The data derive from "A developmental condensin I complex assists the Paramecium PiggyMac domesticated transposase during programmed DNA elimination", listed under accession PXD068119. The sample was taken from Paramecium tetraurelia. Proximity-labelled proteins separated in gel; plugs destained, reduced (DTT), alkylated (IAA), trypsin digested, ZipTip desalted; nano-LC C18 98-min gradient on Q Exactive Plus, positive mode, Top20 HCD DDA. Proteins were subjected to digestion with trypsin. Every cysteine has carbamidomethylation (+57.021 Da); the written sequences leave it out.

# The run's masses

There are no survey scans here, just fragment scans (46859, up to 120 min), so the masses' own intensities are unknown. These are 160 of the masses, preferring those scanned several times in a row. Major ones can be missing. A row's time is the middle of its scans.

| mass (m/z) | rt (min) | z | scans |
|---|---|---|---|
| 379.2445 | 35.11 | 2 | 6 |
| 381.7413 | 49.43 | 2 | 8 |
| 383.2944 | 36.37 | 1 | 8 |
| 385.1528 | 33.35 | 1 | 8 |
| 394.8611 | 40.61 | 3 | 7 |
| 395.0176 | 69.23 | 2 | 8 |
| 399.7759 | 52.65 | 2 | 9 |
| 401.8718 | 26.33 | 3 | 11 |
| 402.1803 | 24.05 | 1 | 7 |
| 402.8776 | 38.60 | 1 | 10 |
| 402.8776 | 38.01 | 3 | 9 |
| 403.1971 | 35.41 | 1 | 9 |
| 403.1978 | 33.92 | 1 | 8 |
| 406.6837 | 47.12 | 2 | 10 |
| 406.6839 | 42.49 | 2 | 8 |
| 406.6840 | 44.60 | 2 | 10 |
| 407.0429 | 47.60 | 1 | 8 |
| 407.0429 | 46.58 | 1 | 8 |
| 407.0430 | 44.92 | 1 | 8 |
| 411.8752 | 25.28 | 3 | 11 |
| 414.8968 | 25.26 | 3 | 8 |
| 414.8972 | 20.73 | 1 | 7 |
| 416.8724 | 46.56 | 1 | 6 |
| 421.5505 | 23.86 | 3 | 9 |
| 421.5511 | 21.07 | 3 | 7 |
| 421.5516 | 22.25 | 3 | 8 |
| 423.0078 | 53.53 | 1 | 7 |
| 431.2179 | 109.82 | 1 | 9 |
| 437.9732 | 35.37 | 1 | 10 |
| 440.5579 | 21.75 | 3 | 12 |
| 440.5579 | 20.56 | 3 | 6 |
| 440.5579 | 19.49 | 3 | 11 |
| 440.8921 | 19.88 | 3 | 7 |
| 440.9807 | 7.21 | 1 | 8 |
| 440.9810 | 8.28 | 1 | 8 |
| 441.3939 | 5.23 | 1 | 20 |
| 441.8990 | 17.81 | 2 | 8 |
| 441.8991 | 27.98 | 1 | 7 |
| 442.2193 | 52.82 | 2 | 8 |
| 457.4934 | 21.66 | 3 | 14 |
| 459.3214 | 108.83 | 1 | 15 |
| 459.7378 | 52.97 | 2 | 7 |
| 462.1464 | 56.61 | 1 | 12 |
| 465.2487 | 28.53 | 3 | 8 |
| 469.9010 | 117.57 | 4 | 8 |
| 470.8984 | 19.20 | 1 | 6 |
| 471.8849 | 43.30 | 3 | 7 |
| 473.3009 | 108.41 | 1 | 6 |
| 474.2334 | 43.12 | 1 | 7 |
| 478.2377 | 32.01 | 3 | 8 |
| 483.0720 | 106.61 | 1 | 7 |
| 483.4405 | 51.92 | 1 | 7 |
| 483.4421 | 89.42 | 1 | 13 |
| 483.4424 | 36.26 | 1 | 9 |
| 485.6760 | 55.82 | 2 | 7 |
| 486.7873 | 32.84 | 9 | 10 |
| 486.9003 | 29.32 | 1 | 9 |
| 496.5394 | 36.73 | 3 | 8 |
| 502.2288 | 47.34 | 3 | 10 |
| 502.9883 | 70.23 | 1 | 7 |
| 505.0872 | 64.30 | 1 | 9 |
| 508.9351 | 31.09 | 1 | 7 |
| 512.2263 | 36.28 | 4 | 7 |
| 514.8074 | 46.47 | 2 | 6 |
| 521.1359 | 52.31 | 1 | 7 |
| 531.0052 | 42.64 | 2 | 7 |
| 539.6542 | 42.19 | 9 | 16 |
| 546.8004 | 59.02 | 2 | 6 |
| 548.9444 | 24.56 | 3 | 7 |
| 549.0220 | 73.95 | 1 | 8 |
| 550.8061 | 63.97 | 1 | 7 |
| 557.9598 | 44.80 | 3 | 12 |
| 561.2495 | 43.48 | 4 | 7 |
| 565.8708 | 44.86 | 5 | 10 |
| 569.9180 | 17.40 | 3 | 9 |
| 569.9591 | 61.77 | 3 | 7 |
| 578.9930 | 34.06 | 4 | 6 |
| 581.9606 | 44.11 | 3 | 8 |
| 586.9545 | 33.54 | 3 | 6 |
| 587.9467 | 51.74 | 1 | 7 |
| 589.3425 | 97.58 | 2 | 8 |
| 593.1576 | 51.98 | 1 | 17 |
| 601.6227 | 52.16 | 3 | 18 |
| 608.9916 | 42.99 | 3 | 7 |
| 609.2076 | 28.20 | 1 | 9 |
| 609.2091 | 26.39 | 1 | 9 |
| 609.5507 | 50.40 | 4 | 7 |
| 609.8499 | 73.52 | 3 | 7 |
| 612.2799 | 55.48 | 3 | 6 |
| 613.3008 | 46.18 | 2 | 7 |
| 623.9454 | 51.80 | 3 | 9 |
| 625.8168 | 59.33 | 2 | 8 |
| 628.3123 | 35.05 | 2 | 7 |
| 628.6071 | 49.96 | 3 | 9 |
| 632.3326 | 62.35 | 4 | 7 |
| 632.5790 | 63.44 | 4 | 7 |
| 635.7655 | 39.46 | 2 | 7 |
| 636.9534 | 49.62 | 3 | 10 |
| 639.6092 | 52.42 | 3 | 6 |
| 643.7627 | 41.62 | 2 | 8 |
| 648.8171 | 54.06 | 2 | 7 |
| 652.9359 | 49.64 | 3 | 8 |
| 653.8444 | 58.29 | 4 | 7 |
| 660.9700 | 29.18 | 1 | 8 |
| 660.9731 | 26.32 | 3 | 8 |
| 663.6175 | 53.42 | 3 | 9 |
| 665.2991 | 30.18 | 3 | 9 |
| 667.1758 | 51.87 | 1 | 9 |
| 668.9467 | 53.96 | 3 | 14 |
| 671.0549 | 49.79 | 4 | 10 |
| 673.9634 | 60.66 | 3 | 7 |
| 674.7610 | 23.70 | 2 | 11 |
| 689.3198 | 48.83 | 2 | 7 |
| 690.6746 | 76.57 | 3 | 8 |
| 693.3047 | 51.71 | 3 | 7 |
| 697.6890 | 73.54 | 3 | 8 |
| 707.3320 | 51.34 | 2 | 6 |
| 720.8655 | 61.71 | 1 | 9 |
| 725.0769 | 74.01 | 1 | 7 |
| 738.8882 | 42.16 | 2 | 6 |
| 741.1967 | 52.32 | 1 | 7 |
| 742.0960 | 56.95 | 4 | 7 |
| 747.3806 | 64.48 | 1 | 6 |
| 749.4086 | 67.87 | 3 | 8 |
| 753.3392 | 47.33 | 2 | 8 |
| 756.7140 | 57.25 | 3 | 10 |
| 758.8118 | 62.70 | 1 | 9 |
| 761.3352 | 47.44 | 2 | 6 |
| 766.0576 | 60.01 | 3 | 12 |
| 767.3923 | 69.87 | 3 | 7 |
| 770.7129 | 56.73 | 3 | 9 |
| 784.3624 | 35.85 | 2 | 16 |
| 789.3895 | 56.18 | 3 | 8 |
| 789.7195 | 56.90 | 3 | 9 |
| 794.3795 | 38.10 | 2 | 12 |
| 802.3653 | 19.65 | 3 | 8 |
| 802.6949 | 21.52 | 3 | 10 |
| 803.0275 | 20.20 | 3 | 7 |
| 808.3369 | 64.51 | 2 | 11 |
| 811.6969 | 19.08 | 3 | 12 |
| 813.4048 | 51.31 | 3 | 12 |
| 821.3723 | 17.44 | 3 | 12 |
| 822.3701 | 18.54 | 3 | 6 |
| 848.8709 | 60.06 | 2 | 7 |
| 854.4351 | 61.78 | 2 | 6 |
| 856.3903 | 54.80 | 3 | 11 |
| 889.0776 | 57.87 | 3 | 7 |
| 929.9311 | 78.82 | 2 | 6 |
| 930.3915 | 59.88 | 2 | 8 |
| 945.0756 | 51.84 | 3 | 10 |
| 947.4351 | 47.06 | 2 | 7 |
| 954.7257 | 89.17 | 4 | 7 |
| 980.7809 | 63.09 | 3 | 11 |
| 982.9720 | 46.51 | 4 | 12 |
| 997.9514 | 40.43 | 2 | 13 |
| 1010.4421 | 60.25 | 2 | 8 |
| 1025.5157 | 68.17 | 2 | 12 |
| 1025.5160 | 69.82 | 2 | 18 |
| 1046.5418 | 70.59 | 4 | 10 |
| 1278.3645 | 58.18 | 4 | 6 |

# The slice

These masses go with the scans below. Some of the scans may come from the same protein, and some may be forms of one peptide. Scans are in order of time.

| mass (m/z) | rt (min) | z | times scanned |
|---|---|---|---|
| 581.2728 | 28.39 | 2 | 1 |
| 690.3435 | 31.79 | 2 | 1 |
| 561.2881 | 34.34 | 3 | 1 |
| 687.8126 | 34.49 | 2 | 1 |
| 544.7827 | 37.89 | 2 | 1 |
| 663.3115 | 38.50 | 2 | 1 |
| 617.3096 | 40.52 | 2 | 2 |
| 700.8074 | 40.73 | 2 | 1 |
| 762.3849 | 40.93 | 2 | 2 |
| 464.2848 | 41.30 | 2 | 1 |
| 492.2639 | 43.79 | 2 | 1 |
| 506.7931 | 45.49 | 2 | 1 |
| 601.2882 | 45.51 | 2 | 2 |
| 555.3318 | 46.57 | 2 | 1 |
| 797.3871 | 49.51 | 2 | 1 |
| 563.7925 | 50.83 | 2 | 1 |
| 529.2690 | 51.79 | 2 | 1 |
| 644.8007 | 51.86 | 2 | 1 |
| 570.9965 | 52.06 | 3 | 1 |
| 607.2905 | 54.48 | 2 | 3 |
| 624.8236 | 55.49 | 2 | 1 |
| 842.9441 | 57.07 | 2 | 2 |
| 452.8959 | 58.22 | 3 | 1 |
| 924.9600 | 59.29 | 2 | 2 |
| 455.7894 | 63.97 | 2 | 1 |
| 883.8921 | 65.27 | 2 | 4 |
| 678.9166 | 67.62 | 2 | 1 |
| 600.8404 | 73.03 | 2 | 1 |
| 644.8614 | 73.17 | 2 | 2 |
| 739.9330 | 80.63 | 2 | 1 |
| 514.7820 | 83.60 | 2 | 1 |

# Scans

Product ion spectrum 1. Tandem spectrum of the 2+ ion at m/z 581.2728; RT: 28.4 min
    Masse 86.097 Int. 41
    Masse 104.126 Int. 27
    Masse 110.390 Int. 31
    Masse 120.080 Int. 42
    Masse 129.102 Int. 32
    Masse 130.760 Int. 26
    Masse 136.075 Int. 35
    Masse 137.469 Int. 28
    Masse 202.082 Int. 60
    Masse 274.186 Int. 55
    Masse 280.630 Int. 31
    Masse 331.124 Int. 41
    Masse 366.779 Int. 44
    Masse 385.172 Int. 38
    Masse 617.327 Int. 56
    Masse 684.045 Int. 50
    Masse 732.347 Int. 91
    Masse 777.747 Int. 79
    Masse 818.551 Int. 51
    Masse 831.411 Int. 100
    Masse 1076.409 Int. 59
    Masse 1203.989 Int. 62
Marked peaks: 202.082 (b2), 274.186 (y2), 331.124 (b3), 617.327 (y5), 732.347 (y6), 831.411 (y7)
Interpretation: SNEVDVEDVR (very high)
From: RuvB-like helicase (GSPATT00018773001, A0DNG0)

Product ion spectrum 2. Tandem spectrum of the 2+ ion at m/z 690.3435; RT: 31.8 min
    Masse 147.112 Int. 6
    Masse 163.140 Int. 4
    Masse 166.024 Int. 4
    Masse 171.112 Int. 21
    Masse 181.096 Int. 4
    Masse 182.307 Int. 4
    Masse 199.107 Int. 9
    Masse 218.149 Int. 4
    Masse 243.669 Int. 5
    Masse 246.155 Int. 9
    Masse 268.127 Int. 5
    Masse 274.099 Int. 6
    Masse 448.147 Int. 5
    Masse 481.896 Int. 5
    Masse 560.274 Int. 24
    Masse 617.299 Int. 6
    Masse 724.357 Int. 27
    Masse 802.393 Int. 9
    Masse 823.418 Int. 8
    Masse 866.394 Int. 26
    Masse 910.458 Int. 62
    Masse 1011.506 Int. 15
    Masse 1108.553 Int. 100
Marked peaks: 147.112 (y1), 171.112 (internal-PT-CO), 181.096 (internal-PT-H2O), 199.107 (internal-PT), 218.149 (y2), 724.357 (y6), 823.418 (y7), 910.458 (y8), 1011.506 (y9), 1108.553 (y10)
Interpretation: GDVPTSVTNQYAK (very high)
From: START domain-containing protein (GSPATT00028438001, A0BFT6)

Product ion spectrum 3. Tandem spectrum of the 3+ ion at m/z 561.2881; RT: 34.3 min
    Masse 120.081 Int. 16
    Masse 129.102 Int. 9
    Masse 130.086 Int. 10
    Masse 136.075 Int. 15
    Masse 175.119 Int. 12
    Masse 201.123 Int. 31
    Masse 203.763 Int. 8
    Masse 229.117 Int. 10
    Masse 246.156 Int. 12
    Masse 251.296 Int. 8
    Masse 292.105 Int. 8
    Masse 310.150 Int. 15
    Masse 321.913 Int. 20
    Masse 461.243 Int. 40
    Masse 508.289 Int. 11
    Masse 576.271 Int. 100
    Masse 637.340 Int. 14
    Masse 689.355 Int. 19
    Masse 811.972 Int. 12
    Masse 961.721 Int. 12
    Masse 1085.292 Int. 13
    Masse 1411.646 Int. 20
Marked peaks: 175.119 (y1), 201.123 (a2), 229.117 (b2), 310.150 (internal-TAH), 461.243 (y4), 576.271 (y5), 637.340 (b6), 689.355 (y6)
Interpretation: VETAHVVEQIDANTR (high)
From: START domain-containing protein (GSPATT00028438001, A0BFT6)

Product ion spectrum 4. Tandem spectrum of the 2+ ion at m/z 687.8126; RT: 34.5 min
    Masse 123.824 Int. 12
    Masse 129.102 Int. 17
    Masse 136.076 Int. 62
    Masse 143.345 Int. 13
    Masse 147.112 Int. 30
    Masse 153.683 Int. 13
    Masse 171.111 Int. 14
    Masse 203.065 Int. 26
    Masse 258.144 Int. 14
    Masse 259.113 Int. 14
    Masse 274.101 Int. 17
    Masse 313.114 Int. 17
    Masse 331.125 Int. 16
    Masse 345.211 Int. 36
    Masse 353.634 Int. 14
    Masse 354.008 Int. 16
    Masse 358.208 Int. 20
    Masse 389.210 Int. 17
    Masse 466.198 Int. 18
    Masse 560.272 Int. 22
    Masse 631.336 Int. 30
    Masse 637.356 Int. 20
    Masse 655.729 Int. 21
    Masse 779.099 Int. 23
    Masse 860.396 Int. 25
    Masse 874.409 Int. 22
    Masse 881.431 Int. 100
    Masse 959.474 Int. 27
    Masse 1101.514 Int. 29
Marked peaks: 129.102 (y1-H2O), 136.076 (Y immonium), 147.112 (y1), 203.065 (b2), 258.144 (y2-NH3), 274.101 (b3), 313.114 (b4-H2O), 331.125 (b4), 389.210 (y3), 631.336 (y5), 881.431 (y7), 1101.514 (y9)
Interpretation: SDAGYSYLENQK (very high)
From: NADH dehydrogenase [ubiquinone] 1 beta subcomplex subunit 9 (GSPATT00025169001, A0EAW8)

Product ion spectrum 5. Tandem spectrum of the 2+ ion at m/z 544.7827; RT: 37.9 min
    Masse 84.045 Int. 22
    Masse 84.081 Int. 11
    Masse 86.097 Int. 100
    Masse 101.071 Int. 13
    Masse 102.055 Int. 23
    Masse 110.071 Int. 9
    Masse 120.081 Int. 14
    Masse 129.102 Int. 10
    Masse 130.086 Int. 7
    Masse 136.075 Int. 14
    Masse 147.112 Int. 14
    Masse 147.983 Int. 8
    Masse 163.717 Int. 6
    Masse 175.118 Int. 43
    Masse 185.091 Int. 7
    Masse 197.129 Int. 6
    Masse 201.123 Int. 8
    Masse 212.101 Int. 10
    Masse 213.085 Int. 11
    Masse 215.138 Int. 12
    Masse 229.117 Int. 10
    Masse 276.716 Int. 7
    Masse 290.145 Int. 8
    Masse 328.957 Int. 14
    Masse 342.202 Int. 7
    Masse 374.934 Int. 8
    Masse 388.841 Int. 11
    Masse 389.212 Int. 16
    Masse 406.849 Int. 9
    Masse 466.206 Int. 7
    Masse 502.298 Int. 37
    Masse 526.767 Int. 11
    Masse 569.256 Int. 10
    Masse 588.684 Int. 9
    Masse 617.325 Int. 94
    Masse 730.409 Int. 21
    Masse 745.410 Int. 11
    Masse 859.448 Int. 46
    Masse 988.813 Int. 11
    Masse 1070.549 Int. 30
Marked peaks: 84.045 (E-H2O immonium), 86.097 (L/I immonium), 101.071 (a1), 102.055 (E immonium), 175.118 (y1), 201.123 (internal-ID-CO), 212.101 (b2-H2O), 213.085 (b2-NH3), 229.117 (internal-ID), 290.145 (y2), 342.202 (internal-IDI), 389.212 (y3), 502.298 (y4), 569.256 (b5-H2O), 617.325 (y5), 730.409 (y6), 859.448 (y7)
Interpretation: QTEIDIVDR (very high)
From: Uncharacterized protein (GSPATT00016752001, A0DH49)

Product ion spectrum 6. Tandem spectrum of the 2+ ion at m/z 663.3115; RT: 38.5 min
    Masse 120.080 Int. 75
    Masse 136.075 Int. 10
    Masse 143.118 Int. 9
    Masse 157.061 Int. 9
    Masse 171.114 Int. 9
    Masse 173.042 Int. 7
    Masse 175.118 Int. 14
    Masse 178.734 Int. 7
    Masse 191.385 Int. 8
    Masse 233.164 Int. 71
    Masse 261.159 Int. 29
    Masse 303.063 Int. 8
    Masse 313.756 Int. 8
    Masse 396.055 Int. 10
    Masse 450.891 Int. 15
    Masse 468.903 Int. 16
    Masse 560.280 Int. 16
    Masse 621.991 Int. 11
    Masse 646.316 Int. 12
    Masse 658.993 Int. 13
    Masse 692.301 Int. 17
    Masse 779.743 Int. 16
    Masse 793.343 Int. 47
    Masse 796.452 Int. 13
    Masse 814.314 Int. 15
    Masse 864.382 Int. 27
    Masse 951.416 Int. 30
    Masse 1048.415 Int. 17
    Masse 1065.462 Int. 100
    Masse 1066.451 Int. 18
Marked peaks: 120.080 (F immonium), 175.118 (y1), 233.164 (a2), 261.159 (b2), 692.301 (y5), 793.343 (y6), 864.382 (y7), 951.416 (y8), 1065.462 (y9)
Interpretation: FLNSATCDIER (very high)
From: Phosphofructokinase domain-containing protein (GSPATT00038694001, A0CLV2)

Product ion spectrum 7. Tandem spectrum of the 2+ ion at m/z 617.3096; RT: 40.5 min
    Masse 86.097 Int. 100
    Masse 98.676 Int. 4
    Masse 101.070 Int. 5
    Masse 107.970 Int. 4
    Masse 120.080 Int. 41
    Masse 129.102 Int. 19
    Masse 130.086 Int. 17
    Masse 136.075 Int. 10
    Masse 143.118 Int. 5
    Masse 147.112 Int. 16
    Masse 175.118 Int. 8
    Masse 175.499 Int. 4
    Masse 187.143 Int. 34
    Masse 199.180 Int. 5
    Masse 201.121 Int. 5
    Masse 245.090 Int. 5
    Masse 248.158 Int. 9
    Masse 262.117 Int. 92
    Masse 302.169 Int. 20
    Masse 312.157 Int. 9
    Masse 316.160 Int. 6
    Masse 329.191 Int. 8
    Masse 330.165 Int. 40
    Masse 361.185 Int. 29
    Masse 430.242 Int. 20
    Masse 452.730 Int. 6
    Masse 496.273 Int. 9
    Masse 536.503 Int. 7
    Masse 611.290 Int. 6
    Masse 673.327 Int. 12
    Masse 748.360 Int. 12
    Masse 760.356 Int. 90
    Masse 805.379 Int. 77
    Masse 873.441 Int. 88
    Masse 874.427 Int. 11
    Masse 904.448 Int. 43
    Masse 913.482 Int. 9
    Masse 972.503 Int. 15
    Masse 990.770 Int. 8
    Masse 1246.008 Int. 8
Marked peaks: 86.097 (L/I immonium), 120.080 (F immonium), 175.118 (y1), 201.121 (internal-LS), 245.090 (b2-NH3), 262.117 (b2), 329.191 (y3), 361.185 (b3), 430.242 (y4), 673.327 (y6), 760.356 (y7), 873.441 (y8), 972.503 (y9)
Interpretation: FNVLSNETPGR (high)
From: protein-synthesizing GTPase (GSPATT00011016001, A0CVN1)

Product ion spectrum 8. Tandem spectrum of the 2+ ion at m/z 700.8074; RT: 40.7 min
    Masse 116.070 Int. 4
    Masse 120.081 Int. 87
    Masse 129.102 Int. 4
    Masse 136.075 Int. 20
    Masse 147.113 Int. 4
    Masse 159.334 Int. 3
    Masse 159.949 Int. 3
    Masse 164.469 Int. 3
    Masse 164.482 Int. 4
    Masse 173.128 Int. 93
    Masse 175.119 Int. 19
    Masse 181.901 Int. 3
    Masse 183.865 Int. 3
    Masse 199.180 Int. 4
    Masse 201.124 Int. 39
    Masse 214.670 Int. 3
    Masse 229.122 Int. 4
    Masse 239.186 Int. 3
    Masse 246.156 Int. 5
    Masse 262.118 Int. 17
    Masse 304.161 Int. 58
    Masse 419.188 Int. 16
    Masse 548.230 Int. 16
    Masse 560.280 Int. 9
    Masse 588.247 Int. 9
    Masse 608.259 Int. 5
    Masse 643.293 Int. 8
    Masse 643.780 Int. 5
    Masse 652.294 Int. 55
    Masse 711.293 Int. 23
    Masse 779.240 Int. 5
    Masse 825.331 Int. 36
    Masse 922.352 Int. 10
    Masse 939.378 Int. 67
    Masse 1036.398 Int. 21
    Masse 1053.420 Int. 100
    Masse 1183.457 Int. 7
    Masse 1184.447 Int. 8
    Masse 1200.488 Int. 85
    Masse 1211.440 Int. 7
Marked peaks: 120.081 (F immonium), 136.075 (Y immonium), 173.128 (a2), 175.119 (y1), 201.124 (b2), 262.118 (internal-FN), 304.161 (y2), 419.188 (y3), 548.230 (y4), 711.293 (y5), 825.331 (y6), 922.352 (y7-NH3), 939.378 (y7), 1036.398 (y8-NH3), 1053.420 (y8), 1183.457 (y9-NH3), 1200.488 (y9)
Interpretation: SLFNNNYEDER (very high)
From: CCHC-type domain-containing protein (GSPATT00001483001, A0CWW3)

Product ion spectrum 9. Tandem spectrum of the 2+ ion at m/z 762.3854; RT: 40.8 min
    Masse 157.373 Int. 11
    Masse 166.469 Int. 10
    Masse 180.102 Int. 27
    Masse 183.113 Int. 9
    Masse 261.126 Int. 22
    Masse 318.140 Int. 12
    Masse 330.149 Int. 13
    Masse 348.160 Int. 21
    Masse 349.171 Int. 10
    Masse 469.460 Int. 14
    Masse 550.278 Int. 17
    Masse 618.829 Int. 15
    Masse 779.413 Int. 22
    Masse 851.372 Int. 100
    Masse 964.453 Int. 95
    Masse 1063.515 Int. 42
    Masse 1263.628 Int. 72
Marked peaks: 261.126 (b2), 330.149 (b3-H2O), 348.160 (b3), 349.171 (y3), 851.372 (y8), 964.453 (y9), 1063.515 (y10), 1263.628 (y12)
Interpretation: IM[Oxidation]SLVIGSEQTDSK (high)
From: CCHC-type domain-containing protein (GSPATT00001483001, A0CWW3)

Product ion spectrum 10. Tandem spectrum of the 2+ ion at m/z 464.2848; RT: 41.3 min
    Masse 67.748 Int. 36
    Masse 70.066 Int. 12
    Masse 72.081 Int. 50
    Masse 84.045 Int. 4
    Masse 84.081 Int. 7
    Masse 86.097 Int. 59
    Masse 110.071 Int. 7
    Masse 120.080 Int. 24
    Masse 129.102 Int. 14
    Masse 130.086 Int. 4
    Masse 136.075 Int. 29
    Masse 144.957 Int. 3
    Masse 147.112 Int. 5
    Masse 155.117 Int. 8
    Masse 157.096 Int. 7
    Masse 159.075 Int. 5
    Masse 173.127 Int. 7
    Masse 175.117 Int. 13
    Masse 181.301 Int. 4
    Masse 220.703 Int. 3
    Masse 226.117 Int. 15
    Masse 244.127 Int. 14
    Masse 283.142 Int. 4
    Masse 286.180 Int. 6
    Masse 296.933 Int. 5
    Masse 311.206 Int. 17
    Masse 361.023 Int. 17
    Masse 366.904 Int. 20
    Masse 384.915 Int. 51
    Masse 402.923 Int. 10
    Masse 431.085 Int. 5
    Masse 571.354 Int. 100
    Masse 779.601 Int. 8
Marked peaks: 70.066 (P immonium), 72.081 (V immonium), 86.097 (L/I immonium), 129.102 (a2), 157.096 (b2), 175.117 (y1), 226.117 (b3-H2O), 244.127 (b3), 286.180 (y5 2+), 571.354 (y5)
Interpretation: VGSIPLSVR (low)
From: glycine hydroxymethyltransferase (GSPATT00037825001, A0CF19), if the peptide is right

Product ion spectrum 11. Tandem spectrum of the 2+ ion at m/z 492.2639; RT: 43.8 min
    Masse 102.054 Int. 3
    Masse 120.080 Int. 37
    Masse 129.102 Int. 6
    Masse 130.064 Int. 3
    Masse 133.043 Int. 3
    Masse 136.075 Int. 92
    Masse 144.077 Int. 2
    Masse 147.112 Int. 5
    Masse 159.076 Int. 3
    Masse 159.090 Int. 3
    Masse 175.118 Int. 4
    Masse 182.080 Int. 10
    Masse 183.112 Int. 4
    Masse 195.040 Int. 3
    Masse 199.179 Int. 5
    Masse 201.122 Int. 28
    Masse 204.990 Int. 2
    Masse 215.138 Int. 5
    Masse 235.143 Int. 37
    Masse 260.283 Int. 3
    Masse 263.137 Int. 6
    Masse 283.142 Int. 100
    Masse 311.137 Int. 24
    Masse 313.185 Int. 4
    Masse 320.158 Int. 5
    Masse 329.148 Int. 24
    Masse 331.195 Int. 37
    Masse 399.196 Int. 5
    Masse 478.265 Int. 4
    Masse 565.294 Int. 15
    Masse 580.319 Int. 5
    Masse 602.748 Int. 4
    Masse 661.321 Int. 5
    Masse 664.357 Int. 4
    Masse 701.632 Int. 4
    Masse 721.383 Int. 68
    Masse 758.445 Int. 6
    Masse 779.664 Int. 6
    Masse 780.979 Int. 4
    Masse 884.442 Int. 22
Marked peaks: 120.080 (F immonium), 129.102 (y1-H2O), 136.075 (Y immonium), 147.112 (y1), 235.143 (a2), 263.137 (b2), 313.185 (y3-H2O), 320.158 (b3), 331.195 (y3), 478.265 (y4), 565.294 (y5), 664.357 (y6), 721.383 (y7), 884.442 (y8)
Interpretation: VYGVSFPSK (very high)
From: threonine--tRNA ligase (GSPATT00019295001, A0DRB1)

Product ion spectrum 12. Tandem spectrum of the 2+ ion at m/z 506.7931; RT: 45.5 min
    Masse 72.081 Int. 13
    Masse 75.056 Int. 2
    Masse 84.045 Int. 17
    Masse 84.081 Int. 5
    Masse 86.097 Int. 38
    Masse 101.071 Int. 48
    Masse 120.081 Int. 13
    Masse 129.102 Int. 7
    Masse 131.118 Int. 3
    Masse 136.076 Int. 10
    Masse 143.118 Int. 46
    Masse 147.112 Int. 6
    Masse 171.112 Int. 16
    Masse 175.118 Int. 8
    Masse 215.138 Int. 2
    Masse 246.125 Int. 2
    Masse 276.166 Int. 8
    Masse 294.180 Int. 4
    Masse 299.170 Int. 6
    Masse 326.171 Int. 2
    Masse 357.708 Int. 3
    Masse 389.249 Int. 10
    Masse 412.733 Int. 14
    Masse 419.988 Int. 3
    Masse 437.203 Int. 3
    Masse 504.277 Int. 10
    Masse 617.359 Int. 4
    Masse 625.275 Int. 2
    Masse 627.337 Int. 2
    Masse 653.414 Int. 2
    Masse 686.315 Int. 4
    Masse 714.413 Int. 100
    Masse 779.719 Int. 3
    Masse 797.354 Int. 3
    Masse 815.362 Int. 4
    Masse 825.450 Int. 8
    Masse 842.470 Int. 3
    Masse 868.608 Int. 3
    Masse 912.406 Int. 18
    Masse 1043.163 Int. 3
Marked peaks: 84.045 (Q-NH3 immonium), 86.097 (L/I immonium), 101.071 (Q immonium), 143.118 (a2), 171.112 (b2), 175.118 (y1), 215.138 (internal-IT), 276.166 (y2), 299.170 (b3), 326.171 (internal-PLD), 357.708 (y6 2+), 389.249 (y3), 412.733 (y7-H2O 2+), 504.277 (y4), 617.359 (y5), 714.413 (y6), 825.450 (y7-NH3), 842.470 (y7)
Interpretation: GIQPLDITR (very high)
From: CCHC-type domain-containing protein (GSPATT00001483001, A0CWW3)

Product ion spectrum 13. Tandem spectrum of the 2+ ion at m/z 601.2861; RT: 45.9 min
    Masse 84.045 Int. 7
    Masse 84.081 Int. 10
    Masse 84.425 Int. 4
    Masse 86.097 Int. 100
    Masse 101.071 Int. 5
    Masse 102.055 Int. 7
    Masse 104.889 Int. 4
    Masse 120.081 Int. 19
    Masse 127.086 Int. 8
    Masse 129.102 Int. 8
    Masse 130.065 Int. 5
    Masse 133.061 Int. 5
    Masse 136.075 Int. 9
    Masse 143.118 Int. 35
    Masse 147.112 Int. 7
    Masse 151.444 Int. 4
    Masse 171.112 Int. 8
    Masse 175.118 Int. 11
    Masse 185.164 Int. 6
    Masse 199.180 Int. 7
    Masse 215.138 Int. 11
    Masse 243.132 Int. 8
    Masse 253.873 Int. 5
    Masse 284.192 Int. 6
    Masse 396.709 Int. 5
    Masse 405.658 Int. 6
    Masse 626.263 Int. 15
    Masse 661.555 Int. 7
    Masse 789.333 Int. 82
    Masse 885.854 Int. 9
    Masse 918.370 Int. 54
Marked peaks: 84.045 (E-H2O immonium), 86.097 (L/I immonium), 101.071 (Q immonium), 102.055 (E immonium), 136.075 (Y immonium), 143.118 (a2), 171.112 (b2), 175.118 (y1), 215.138 (internal-LE-CO), 243.132 (internal-LE), 284.192 (b3), 626.263 (y4), 789.333 (y5), 918.370 (y6)
Interpretation: GLLEYCYQR (very high)
From: Phosphofructokinase domain-containing protein (GSPATT00038694001, A0CLV2)

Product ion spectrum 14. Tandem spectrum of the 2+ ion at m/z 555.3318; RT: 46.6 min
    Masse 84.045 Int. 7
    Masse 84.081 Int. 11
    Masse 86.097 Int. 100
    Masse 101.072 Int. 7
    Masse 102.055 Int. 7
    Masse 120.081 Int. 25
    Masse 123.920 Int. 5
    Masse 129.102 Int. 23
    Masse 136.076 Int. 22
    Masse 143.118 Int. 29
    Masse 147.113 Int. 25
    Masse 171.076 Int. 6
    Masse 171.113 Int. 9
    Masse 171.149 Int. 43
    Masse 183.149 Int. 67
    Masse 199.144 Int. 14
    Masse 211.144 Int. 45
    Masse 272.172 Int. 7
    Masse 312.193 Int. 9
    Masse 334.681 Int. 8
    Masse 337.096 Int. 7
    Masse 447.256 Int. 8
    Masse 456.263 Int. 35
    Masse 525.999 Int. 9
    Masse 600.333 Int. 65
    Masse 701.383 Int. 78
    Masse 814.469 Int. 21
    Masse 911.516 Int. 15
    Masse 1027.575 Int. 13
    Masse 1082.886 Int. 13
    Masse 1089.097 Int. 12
Marked peaks: 84.045 (Q-NH3 immonium), 84.081 (K-NH3 immonium), 86.097 (L/I immonium), 101.072 (Q immonium), 129.102 (y1-H2O), 147.113 (y1), 171.149 (a2), 183.149 (internal-PL-CO), 199.144 (b2), 211.144 (internal-PL), 312.193 (internal-PLT), 447.256 (y8-H2O 2+), 456.263 (y8 2+), 600.333 (y5), 701.383 (y6), 814.469 (y7), 911.516 (y8)
Interpretation: VVPLTPDQLK (very high)
From: Jacalin-type lectin domain-containing protein (GSPATT00005753001, A0BVE0)

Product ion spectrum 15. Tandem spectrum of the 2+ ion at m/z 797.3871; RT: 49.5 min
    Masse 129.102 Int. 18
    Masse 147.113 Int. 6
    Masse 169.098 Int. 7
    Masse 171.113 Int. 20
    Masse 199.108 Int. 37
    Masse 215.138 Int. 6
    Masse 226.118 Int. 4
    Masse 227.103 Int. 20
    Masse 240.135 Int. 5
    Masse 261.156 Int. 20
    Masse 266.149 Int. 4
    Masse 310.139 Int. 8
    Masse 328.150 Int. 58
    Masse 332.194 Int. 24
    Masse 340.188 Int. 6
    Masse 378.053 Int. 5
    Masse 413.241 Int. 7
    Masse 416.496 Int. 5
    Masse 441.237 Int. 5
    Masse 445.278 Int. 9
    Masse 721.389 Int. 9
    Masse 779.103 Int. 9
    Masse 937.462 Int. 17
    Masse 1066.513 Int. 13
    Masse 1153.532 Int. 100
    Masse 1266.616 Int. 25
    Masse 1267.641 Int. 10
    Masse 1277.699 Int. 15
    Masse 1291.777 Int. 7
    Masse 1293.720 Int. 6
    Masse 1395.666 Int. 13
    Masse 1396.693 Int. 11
Marked peaks: 129.102 (y1-H2O), 147.113 (y1), 171.113 (a2), 199.108 (b2), 227.103 (internal-PE), 261.156 (y2), 310.139 (b3-H2O), 328.150 (b3), 332.194 (y3), 340.188 (internal-PEI), 413.241 (a4), 441.237 (b4), 445.278 (y4), 721.389 (y6), 937.462 (y8), 1066.513 (y9), 1153.532 (y10), 1266.616 (y11), 1395.666 (y12)
Interpretation: TPEISESEEFIANK (very high)
From: Triosephosphate isomerase (GSPATT00033421001, A0BYF1)

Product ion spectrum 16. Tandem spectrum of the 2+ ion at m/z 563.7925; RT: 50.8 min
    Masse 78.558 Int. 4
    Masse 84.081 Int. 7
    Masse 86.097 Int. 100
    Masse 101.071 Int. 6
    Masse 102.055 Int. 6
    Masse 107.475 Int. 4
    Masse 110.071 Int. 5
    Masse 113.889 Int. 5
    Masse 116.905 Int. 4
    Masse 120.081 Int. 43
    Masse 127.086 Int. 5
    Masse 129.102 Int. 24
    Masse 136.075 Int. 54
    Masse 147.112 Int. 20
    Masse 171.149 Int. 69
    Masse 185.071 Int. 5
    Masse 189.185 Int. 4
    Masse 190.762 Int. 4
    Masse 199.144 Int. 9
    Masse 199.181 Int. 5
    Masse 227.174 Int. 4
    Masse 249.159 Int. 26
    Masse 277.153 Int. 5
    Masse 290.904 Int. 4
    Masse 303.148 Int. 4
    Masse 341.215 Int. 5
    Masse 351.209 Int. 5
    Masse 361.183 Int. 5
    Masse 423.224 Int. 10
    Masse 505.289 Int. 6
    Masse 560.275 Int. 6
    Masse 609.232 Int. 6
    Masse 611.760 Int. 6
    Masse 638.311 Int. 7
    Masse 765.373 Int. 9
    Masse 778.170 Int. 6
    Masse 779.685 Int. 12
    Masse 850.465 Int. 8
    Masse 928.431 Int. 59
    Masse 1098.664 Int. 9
Marked peaks: 84.081 (K-NH3 immonium), 86.097 (L/I immonium), 102.055 (E immonium), 120.081 (F immonium), 129.102 (y1-H2O), 136.075 (Y immonium), 147.112 (y1), 171.149 (a2), 199.144 (b2), 423.224 (y3), 765.373 (y6), 928.431 (y7)
Interpretation: VVYDNIFEK (high)
From: threonine--tRNA ligase (GSPATT00019295001, A0DRB1)

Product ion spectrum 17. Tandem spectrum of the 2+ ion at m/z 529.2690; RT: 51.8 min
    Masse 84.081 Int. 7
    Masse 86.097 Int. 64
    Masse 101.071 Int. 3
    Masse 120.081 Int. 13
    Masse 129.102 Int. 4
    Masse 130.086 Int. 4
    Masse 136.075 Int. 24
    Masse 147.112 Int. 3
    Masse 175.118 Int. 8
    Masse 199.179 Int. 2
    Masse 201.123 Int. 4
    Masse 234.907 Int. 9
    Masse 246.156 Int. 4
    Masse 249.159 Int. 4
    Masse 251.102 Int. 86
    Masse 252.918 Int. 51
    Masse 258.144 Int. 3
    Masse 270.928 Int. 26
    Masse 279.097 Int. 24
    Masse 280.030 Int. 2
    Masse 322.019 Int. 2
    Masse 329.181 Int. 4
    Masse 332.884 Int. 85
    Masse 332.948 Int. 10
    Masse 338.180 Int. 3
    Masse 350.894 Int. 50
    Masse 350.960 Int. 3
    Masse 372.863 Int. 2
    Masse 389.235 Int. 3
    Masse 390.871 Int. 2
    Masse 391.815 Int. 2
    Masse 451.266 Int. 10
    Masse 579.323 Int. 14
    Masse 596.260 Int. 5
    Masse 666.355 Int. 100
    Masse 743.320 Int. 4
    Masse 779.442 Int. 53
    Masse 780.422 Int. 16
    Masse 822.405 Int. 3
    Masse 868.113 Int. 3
Marked peaks: 86.097 (L/I immonium), 101.071 (Q immonium), 136.075 (Y immonium), 175.118 (y1), 201.123 (internal-IS), 251.102 (a2), 279.097 (b2), 329.181 (internal-ISQ), 338.180 (y2), 451.266 (y3), 579.323 (y4), 666.355 (y5), 779.442 (y6)
Interpretation: DYISQIYR (very high)
From: CCHC-type domain-containing protein (GSPATT00001483001, A0CWW3)

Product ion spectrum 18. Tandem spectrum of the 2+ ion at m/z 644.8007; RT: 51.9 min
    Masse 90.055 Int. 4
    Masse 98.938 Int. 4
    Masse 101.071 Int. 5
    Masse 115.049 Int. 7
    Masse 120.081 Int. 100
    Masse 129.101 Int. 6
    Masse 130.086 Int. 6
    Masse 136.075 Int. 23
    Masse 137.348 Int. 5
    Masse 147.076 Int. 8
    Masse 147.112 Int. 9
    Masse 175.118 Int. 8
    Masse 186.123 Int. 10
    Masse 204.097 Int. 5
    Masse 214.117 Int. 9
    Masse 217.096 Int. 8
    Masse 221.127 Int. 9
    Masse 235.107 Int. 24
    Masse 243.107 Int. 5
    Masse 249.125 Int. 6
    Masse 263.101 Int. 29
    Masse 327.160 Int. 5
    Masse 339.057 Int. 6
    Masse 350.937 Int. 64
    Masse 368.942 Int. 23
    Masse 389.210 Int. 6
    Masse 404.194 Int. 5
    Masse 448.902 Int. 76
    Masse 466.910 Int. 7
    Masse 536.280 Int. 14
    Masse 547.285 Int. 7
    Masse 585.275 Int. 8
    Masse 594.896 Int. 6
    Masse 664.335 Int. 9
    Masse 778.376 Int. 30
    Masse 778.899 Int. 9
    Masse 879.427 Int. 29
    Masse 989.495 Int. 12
Marked peaks: 101.071 (Q immonium), 120.081 (F immonium), 129.101 (y1-H2O), 130.086 (y1-NH3), 147.112 (y1), 235.107 (a2), 243.107 (internal-NQ), 263.101 (b2), 389.210 (y3), 536.280 (y4), 664.335 (y5), 778.376 (y6), 879.427 (y7)
Interpretation: FDFTNQFNQK (very high)
From: Uncharacterized protein (GSPATT00035694001, A0C6Z8)

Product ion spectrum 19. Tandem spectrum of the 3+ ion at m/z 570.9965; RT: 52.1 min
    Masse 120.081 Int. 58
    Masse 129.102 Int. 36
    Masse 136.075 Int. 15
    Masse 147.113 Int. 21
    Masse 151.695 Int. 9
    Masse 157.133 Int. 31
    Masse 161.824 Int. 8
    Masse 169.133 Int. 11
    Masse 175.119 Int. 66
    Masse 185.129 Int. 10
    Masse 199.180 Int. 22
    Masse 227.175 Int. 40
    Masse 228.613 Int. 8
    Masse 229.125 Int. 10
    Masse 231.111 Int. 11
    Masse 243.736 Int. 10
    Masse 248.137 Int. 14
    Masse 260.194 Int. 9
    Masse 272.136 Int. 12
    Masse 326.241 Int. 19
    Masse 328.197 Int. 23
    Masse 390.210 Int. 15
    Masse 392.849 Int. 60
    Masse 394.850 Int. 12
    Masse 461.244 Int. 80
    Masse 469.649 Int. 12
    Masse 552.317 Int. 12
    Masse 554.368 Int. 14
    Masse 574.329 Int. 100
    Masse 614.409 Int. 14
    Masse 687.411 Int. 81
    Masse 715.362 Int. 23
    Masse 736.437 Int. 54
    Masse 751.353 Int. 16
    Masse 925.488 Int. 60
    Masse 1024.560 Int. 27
Marked peaks: 157.133 (a2), 175.119 (y1), 185.129 (b2), 199.180 (internal-IL-CO), 227.175 (internal-IL), 272.136 (y2-NH3), 326.241 (internal-IVI), 390.210 (y3), 461.244 (y4), 574.329 (y5), 687.411 (y6), 715.362 (b7), 925.488 (b9), 1024.560 (b10)
Interpretation: ALESDKAPIVILATNR (very high)
From: RuvB-like helicase (GSPATT00018773001, A0DNG0)

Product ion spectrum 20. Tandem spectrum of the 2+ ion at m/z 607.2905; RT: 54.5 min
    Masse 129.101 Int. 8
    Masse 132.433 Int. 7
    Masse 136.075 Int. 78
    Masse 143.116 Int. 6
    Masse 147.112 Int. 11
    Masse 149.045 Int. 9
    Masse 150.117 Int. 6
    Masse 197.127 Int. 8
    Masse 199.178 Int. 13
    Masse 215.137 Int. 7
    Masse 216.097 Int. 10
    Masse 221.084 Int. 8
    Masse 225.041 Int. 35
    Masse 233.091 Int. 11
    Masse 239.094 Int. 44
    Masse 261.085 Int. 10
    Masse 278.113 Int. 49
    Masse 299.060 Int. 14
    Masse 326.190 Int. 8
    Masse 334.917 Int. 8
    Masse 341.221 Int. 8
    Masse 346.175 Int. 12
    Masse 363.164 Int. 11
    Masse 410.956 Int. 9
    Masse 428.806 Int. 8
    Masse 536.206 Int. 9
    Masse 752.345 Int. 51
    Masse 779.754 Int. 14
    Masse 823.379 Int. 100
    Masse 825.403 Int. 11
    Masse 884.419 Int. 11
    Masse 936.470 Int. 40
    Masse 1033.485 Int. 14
Marked peaks: 129.101 (y1-H2O), 136.075 (Y immonium), 147.112 (y1), 261.085 (b2-NH3), 278.113 (b2), 752.345 (y6), 823.379 (y7), 936.470 (y8), 1033.485 (y9-NH3)
Interpretation: YNIADDDFIK (high)
From: Jacalin-type lectin domain-containing protein (GSPATT00005753001, A0BVE0)

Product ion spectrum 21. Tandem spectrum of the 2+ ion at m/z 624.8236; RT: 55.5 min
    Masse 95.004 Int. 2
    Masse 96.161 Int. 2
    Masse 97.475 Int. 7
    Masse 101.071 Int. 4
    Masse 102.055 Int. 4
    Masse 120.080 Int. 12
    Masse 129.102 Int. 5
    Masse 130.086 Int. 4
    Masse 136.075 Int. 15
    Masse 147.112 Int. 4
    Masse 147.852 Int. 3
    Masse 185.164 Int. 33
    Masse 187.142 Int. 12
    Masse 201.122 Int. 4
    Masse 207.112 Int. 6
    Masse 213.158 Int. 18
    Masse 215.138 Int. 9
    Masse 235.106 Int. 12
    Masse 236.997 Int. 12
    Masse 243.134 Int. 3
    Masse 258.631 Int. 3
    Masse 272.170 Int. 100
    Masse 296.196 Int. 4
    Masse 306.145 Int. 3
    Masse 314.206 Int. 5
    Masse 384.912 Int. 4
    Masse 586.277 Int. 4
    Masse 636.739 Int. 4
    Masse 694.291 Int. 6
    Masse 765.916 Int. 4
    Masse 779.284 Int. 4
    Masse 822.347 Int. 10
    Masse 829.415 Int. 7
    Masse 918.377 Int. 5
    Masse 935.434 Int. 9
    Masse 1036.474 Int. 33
Marked peaks: 101.071 (Q immonium), 120.080 (F immonium), 185.164 (a2), 187.142 (internal-TL-CO), 201.122 (internal-VT), 213.158 (b2), 215.138 (internal-TL), 272.170 (y2), 296.196 (b3-H2O), 314.206 (b3), 694.291 (y5), 822.347 (y6), 935.434 (y7), 1036.474 (y8)
Interpretation: IVTLQCFDPR (moderate) or IVTIQCFDPR (very low)
The sequence fits with Ile and with Leu.
From: START domain-containing protein (GSPATT00028438001, A0BFT6)

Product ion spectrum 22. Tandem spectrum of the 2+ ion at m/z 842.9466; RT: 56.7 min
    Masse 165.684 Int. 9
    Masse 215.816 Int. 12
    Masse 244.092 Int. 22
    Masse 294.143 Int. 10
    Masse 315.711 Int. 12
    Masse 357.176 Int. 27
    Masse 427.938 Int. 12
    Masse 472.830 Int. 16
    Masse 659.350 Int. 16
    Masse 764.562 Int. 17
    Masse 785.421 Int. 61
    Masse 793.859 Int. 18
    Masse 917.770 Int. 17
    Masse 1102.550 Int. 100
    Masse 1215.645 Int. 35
Marked peaks: 244.092 (b2), 357.176 (b3), 785.421 (y7), 1102.550 (y10), 1215.645 (y11)
Interpretation: ENLLISTEPTQLGNR (high)
From: CCHC-type domain-containing protein (GSPATT00001483001, A0CWW3)

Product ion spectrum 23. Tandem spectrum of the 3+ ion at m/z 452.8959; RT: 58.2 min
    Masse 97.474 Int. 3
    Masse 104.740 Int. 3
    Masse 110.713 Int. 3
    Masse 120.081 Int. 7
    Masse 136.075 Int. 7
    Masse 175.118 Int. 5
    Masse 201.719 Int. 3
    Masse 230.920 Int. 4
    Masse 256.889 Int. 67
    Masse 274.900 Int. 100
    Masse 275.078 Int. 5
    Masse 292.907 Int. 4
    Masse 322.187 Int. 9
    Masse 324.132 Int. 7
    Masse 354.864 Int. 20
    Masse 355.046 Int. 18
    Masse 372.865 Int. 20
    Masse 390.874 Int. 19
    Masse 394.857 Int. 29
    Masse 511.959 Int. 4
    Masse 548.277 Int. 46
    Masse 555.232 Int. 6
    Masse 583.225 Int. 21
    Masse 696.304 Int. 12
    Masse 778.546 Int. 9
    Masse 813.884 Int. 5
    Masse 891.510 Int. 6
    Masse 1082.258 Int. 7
Marked peaks: 120.081 (F immonium), 175.118 (y1), 322.187 (y2), 324.132 (b3), 390.874 (y9 3+), 548.277 (y4), 555.232 (a5), 583.225 (b5), 696.304 (b6)
Interpretation: DAHVCLIPEFR (very high)
From: Phosphofructokinase domain-containing protein (GSPATT00038694001, A0CLV2)

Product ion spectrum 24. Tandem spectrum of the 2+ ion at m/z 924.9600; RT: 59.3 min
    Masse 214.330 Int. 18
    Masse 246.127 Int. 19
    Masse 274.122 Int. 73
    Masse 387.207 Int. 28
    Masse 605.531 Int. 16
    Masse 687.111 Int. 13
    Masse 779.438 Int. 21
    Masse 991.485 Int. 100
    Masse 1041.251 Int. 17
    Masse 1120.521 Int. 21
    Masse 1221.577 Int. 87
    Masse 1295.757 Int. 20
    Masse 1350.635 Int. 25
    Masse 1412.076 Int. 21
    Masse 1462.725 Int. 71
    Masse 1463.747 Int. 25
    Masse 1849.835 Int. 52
Marked peaks: 246.127 (a2), 274.122 (b2), 387.207 (b3), 991.485 (y8), 1120.521 (y9), 1221.577 (y10), 1462.725 (y12)
Interpretation: CLIIQTEPYNEAEIR (high)
From: RuvB-like helicase (GSPATT00018773001, A0DNG0)

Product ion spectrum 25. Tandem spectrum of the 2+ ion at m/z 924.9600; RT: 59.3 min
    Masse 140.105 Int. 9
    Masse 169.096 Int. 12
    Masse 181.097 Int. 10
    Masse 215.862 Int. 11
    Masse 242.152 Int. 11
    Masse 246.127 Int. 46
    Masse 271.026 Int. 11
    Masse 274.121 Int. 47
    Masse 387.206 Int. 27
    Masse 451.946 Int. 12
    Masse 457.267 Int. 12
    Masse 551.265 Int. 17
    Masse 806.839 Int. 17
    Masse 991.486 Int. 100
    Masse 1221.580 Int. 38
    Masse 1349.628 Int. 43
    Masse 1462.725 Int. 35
The same precursor as scan 24 and at about the same time. Shared peaks include that scan's b2, b3, y8, y10 and y12.
Marked peaks: 242.152 (internal-IQ), 246.127 (a2), 274.121 (b2), 387.206 (b3), 991.486 (y8), 1221.580 (y10), 1349.628 (y11), 1462.725 (y12)
Interpretation: CLIIQTEPYNEAEIR (high)
From: RuvB-like helicase (GSPATT00018773001, A0DNG0)

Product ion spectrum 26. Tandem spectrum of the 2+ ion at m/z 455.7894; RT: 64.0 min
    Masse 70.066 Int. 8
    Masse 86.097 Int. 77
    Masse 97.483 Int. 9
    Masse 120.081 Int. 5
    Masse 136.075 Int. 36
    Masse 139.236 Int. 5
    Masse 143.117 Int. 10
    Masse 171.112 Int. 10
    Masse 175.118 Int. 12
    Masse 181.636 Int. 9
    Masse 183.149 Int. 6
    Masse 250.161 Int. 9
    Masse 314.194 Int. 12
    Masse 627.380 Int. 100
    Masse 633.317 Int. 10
Marked peaks: 70.066 (P immonium), 86.097 (L/I immonium), 143.117 (a2), 171.112 (b2), 175.118 (y1), 314.194 (y5 2+), 627.380 (y5)
Interpretation: GIIPLLER (high)
From: Pre-mRNA processing factor 8 (Q962X1)

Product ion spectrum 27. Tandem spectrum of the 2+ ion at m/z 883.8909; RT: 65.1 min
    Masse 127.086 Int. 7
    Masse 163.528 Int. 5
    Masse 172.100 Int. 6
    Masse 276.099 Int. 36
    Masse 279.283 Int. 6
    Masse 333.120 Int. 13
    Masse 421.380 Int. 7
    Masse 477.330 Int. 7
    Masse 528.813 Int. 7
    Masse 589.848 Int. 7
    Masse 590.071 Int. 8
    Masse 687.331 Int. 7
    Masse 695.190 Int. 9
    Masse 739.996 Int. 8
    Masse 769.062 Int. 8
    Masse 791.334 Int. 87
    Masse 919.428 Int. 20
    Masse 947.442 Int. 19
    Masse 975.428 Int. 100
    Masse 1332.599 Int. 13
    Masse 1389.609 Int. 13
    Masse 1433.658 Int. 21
Marked peaks: none
Interpretation: unassigned

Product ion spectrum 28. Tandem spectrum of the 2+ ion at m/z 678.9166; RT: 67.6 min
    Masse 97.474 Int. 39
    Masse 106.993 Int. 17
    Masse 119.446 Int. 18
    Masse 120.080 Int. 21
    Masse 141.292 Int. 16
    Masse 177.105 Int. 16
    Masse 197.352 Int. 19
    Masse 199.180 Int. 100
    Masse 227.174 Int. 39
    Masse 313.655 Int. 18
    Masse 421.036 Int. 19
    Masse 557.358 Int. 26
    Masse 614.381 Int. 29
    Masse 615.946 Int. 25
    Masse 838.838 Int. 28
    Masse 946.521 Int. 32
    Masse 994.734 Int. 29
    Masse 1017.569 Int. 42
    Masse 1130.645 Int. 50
Marked peaks: 120.080 (F immonium), 199.180 (a2), 227.174 (b2), 557.358 (y5), 614.381 (y6), 946.521 (y9), 1017.569 (y10), 1130.645 (y11)
Interpretation: IILAGFQGPIVTK (high)
From: Eukaryotic translation initiation factor 5B (GSPATT00008921001, A0CNW2)

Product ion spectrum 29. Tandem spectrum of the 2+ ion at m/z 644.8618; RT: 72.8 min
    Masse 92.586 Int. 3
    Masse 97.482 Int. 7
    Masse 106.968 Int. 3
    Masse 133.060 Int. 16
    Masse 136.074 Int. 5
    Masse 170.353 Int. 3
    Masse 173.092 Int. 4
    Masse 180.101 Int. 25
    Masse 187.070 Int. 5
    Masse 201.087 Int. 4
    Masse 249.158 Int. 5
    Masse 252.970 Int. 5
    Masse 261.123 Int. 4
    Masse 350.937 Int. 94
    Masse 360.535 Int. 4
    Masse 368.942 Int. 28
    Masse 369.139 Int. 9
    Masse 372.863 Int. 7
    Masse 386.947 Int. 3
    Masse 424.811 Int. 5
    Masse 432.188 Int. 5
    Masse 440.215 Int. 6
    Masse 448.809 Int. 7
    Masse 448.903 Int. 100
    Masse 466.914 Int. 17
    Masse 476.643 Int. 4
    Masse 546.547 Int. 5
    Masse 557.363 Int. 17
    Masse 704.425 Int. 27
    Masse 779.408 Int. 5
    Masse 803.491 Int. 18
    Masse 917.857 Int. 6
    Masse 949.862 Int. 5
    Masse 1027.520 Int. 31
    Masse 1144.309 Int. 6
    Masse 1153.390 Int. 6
Marked peaks: 173.092 (a2), 201.087 (b2), 369.139 (b4-H2O), 557.363 (y5), 704.425 (y6), 803.491 (y7)
Interpretation: EAADVVFPSLLK (high)
From: Eukaryotic translation initiation factor 5B (GSPATT00008921001, A0CNW2)

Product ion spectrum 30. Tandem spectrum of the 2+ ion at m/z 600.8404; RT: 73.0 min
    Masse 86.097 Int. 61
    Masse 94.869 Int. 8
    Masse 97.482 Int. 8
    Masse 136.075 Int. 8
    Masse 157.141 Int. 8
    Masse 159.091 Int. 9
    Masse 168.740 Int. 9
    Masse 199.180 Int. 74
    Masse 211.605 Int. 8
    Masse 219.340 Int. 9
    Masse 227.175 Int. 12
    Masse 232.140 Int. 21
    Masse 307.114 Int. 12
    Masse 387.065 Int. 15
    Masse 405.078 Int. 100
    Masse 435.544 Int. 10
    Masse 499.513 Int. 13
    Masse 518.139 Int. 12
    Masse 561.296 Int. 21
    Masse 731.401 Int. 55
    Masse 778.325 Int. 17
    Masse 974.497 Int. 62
Marked peaks: 86.097 (L/I immonium), 159.091 (W immonium), 199.180 (a2), 227.175 (b2), 232.140 (y2), 561.296 (y5), 731.401 (y7), 974.497 (y9)
Interpretation: LIGWGIITDGR (high)
From: protein-synthesizing GTPase (GSPATT00011016001, A0CVN1)

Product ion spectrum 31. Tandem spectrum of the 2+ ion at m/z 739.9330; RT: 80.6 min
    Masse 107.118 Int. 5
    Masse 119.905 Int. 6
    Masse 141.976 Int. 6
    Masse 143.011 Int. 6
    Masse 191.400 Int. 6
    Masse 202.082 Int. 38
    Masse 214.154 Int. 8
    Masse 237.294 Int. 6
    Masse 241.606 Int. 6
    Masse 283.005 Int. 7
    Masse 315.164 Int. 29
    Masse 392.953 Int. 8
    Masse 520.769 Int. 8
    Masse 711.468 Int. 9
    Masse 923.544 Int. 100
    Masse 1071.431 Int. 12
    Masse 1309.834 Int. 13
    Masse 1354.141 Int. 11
Marked peaks: 202.082 (b2), 315.164 (b3), 711.468 (y6), 923.544 (y8)
Interpretation: SNLQLPDIPQILK (high)
From: CCHC-type domain-containing protein (GSPATT00001483001, A0CWW3)

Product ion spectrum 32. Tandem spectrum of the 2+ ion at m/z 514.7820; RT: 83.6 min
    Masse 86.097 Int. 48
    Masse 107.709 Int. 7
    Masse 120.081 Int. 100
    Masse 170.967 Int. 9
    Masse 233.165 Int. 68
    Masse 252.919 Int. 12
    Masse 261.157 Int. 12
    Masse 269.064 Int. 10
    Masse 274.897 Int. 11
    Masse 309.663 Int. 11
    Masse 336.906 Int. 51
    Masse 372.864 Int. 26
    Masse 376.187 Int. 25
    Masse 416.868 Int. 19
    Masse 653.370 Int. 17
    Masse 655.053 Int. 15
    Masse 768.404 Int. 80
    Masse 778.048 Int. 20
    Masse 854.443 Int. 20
Marked peaks: 86.097 (L/I immonium), 120.081 (F immonium), 233.165 (a2), 261.157 (b2), 376.187 (b3), 653.370 (y5), 768.404 (y6), 854.443 (b7)
Interpretation: FLDFIAFR (low)
From: Jacalin-type lectin domain-containing protein (GSPATT00005753001, A0BVE0), if the peptide is right

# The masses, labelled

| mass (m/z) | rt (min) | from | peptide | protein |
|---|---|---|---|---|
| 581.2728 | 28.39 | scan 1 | SNEVDVEDVR | RuvB-like helicase (A0DNG0) |
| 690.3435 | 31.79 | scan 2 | GDVPTSVTNQYAK | START domain-containing protein (A0BFT6) |
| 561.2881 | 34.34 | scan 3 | VETAHVVEQIDANTR | START domain-containing protein (A0BFT6) |
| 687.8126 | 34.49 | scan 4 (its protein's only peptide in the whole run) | SDAGYSYLENQK | NADH dehydrogenase [ubiquinone] 1 beta subcomplex subunit 9 (A0EAW8) (rests on one peptide) |
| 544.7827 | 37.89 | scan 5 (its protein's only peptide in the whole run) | QTEIDIVDR | Uncharacterized protein (A0DH49) (rests on one peptide) |
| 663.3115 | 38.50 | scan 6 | FLNSATCDIER | Phosphofructokinase domain-containing protein (A0CLV2) |
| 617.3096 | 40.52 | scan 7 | FNVLSNETPGR | protein-synthesizing GTPase (A0CVN1) |
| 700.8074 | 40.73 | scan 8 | SLFNNNYEDER | CCHC-type domain-containing protein (A0CWW3) |
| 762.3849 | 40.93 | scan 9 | IM[Oxidation]SLVIGSEQTDSK | CCHC-type domain-containing protein (A0CWW3) |
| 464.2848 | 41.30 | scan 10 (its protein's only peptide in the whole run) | VGSIPLSVR (uncertain) | glycine hydroxymethyltransferase (A0CF19), if the peptide is right (rests on one peptide) |
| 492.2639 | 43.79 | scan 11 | VYGVSFPSK | threonine--tRNA ligase (A0DRB1) |
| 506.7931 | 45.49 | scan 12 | GIQPLDITR | CCHC-type domain-containing protein (A0CWW3) |
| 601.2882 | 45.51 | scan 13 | GLLEYCYQR | Phosphofructokinase domain-containing protein (A0CLV2) |
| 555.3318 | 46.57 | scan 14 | VVPLTPDQLK | Jacalin-type lectin domain-containing protein (A0BVE0) |
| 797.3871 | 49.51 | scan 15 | TPEISESEEFIANK | Triosephosphate isomerase (A0BYF1) |
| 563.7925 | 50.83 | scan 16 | VVYDNIFEK | threonine--tRNA ligase (A0DRB1) |
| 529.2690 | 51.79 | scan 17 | DYISQIYR | CCHC-type domain-containing protein (A0CWW3) |
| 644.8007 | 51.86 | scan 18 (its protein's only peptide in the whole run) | FDFTNQFNQK | Uncharacterized protein (A0C6Z8) (rests on one peptide) |
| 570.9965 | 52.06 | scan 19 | ALESDKAPIVILATNR | RuvB-like helicase (A0DNG0) |
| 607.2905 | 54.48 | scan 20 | YNIADDDFIK | Jacalin-type lectin domain-containing protein (A0BVE0) |
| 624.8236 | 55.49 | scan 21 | IVTLQCFDPR (I or L uncertain) | START domain-containing protein (A0BFT6) |
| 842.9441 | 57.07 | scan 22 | ENLLISTEPTQLGNR | CCHC-type domain-containing protein (A0CWW3) |
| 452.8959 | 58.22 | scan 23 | DAHVCLIPEFR | Phosphofructokinase domain-containing protein (A0CLV2) |
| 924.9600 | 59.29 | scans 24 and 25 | CLIIQTEPYNEAEIR | RuvB-like helicase (A0DNG0) |
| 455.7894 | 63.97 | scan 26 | GIIPLLER | Pre-mRNA processing factor 8 (Q962X1) |
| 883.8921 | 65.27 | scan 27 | no label | - |
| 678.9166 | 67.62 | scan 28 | IILAGFQGPIVTK | Eukaryotic translation initiation factor 5B (A0CNW2) |
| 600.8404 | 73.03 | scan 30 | LIGWGIITDGR | protein-synthesizing GTPase (A0CVN1) |
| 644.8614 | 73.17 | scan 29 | EAADVVFPSLLK | Eukaryotic translation initiation factor 5B (A0CNW2) |
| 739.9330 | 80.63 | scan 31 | SNLQLPDIPQILK | CCHC-type domain-containing protein (A0CWW3) |
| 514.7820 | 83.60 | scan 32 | FLDFIAFR (only a guess) | Jacalin-type lectin domain-containing protein (A0BVE0), if the peptide is right |

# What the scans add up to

- Scans 1, 19, 24 and 25: 3 peptides of RuvB-like helicase (GSPATT00018773001, A0DNG0). These scans cover residues 313-328, 352-366 and 416-425 of its 463 residues.
- Scans 2, 3 and 21: 3 peptides of START domain-containing protein (GSPATT00028438001, A0BFT6). These scans cover residues 82-96 and 168-190 of its 208 residues.
- Scans 6, 13 and 23: 3 peptides of Phosphofructokinase domain-containing protein (GSPATT00038694001, A0CLV2). These scans cover residues 69-79, 340-350 and 358-366 of its 528 residues.
- Scans 7 and 30: 2 peptides of protein-synthesizing GTPase (GSPATT00011016001, A0CVN1). These scans cover residues 411-421 and 459-469 of its 473 residues.
- Scans 8, 9, 12, 17, 22 and 31: 6 peptides of CCHC-type domain-containing protein (GSPATT00001483001, A0CWW3). These scans cover residues 428-450, 605-618, 718-730, 833-843 and 887-895 of its 1469 residues.
- Scans 11 and 16: 2 peptides of threonine--tRNA ligase (GSPATT00019295001, A0DRB1). These scans cover residues 99-107 and 304-312 of its 1348 residues.
- Scans 14 and 20: 2 peptides of Jacalin-type lectin domain-containing protein (GSPATT00005753001, A0BVE0). These scans cover residues 84-93 and 153-162 of its 369 residues. Scan 32 may belong here too.
- Scans 28 and 29: 2 peptides of Eukaryotic translation initiation factor 5B (GSPATT00008921001, A0CNW2). These scans cover residues 630-642 and 832-843 of its 966 residues.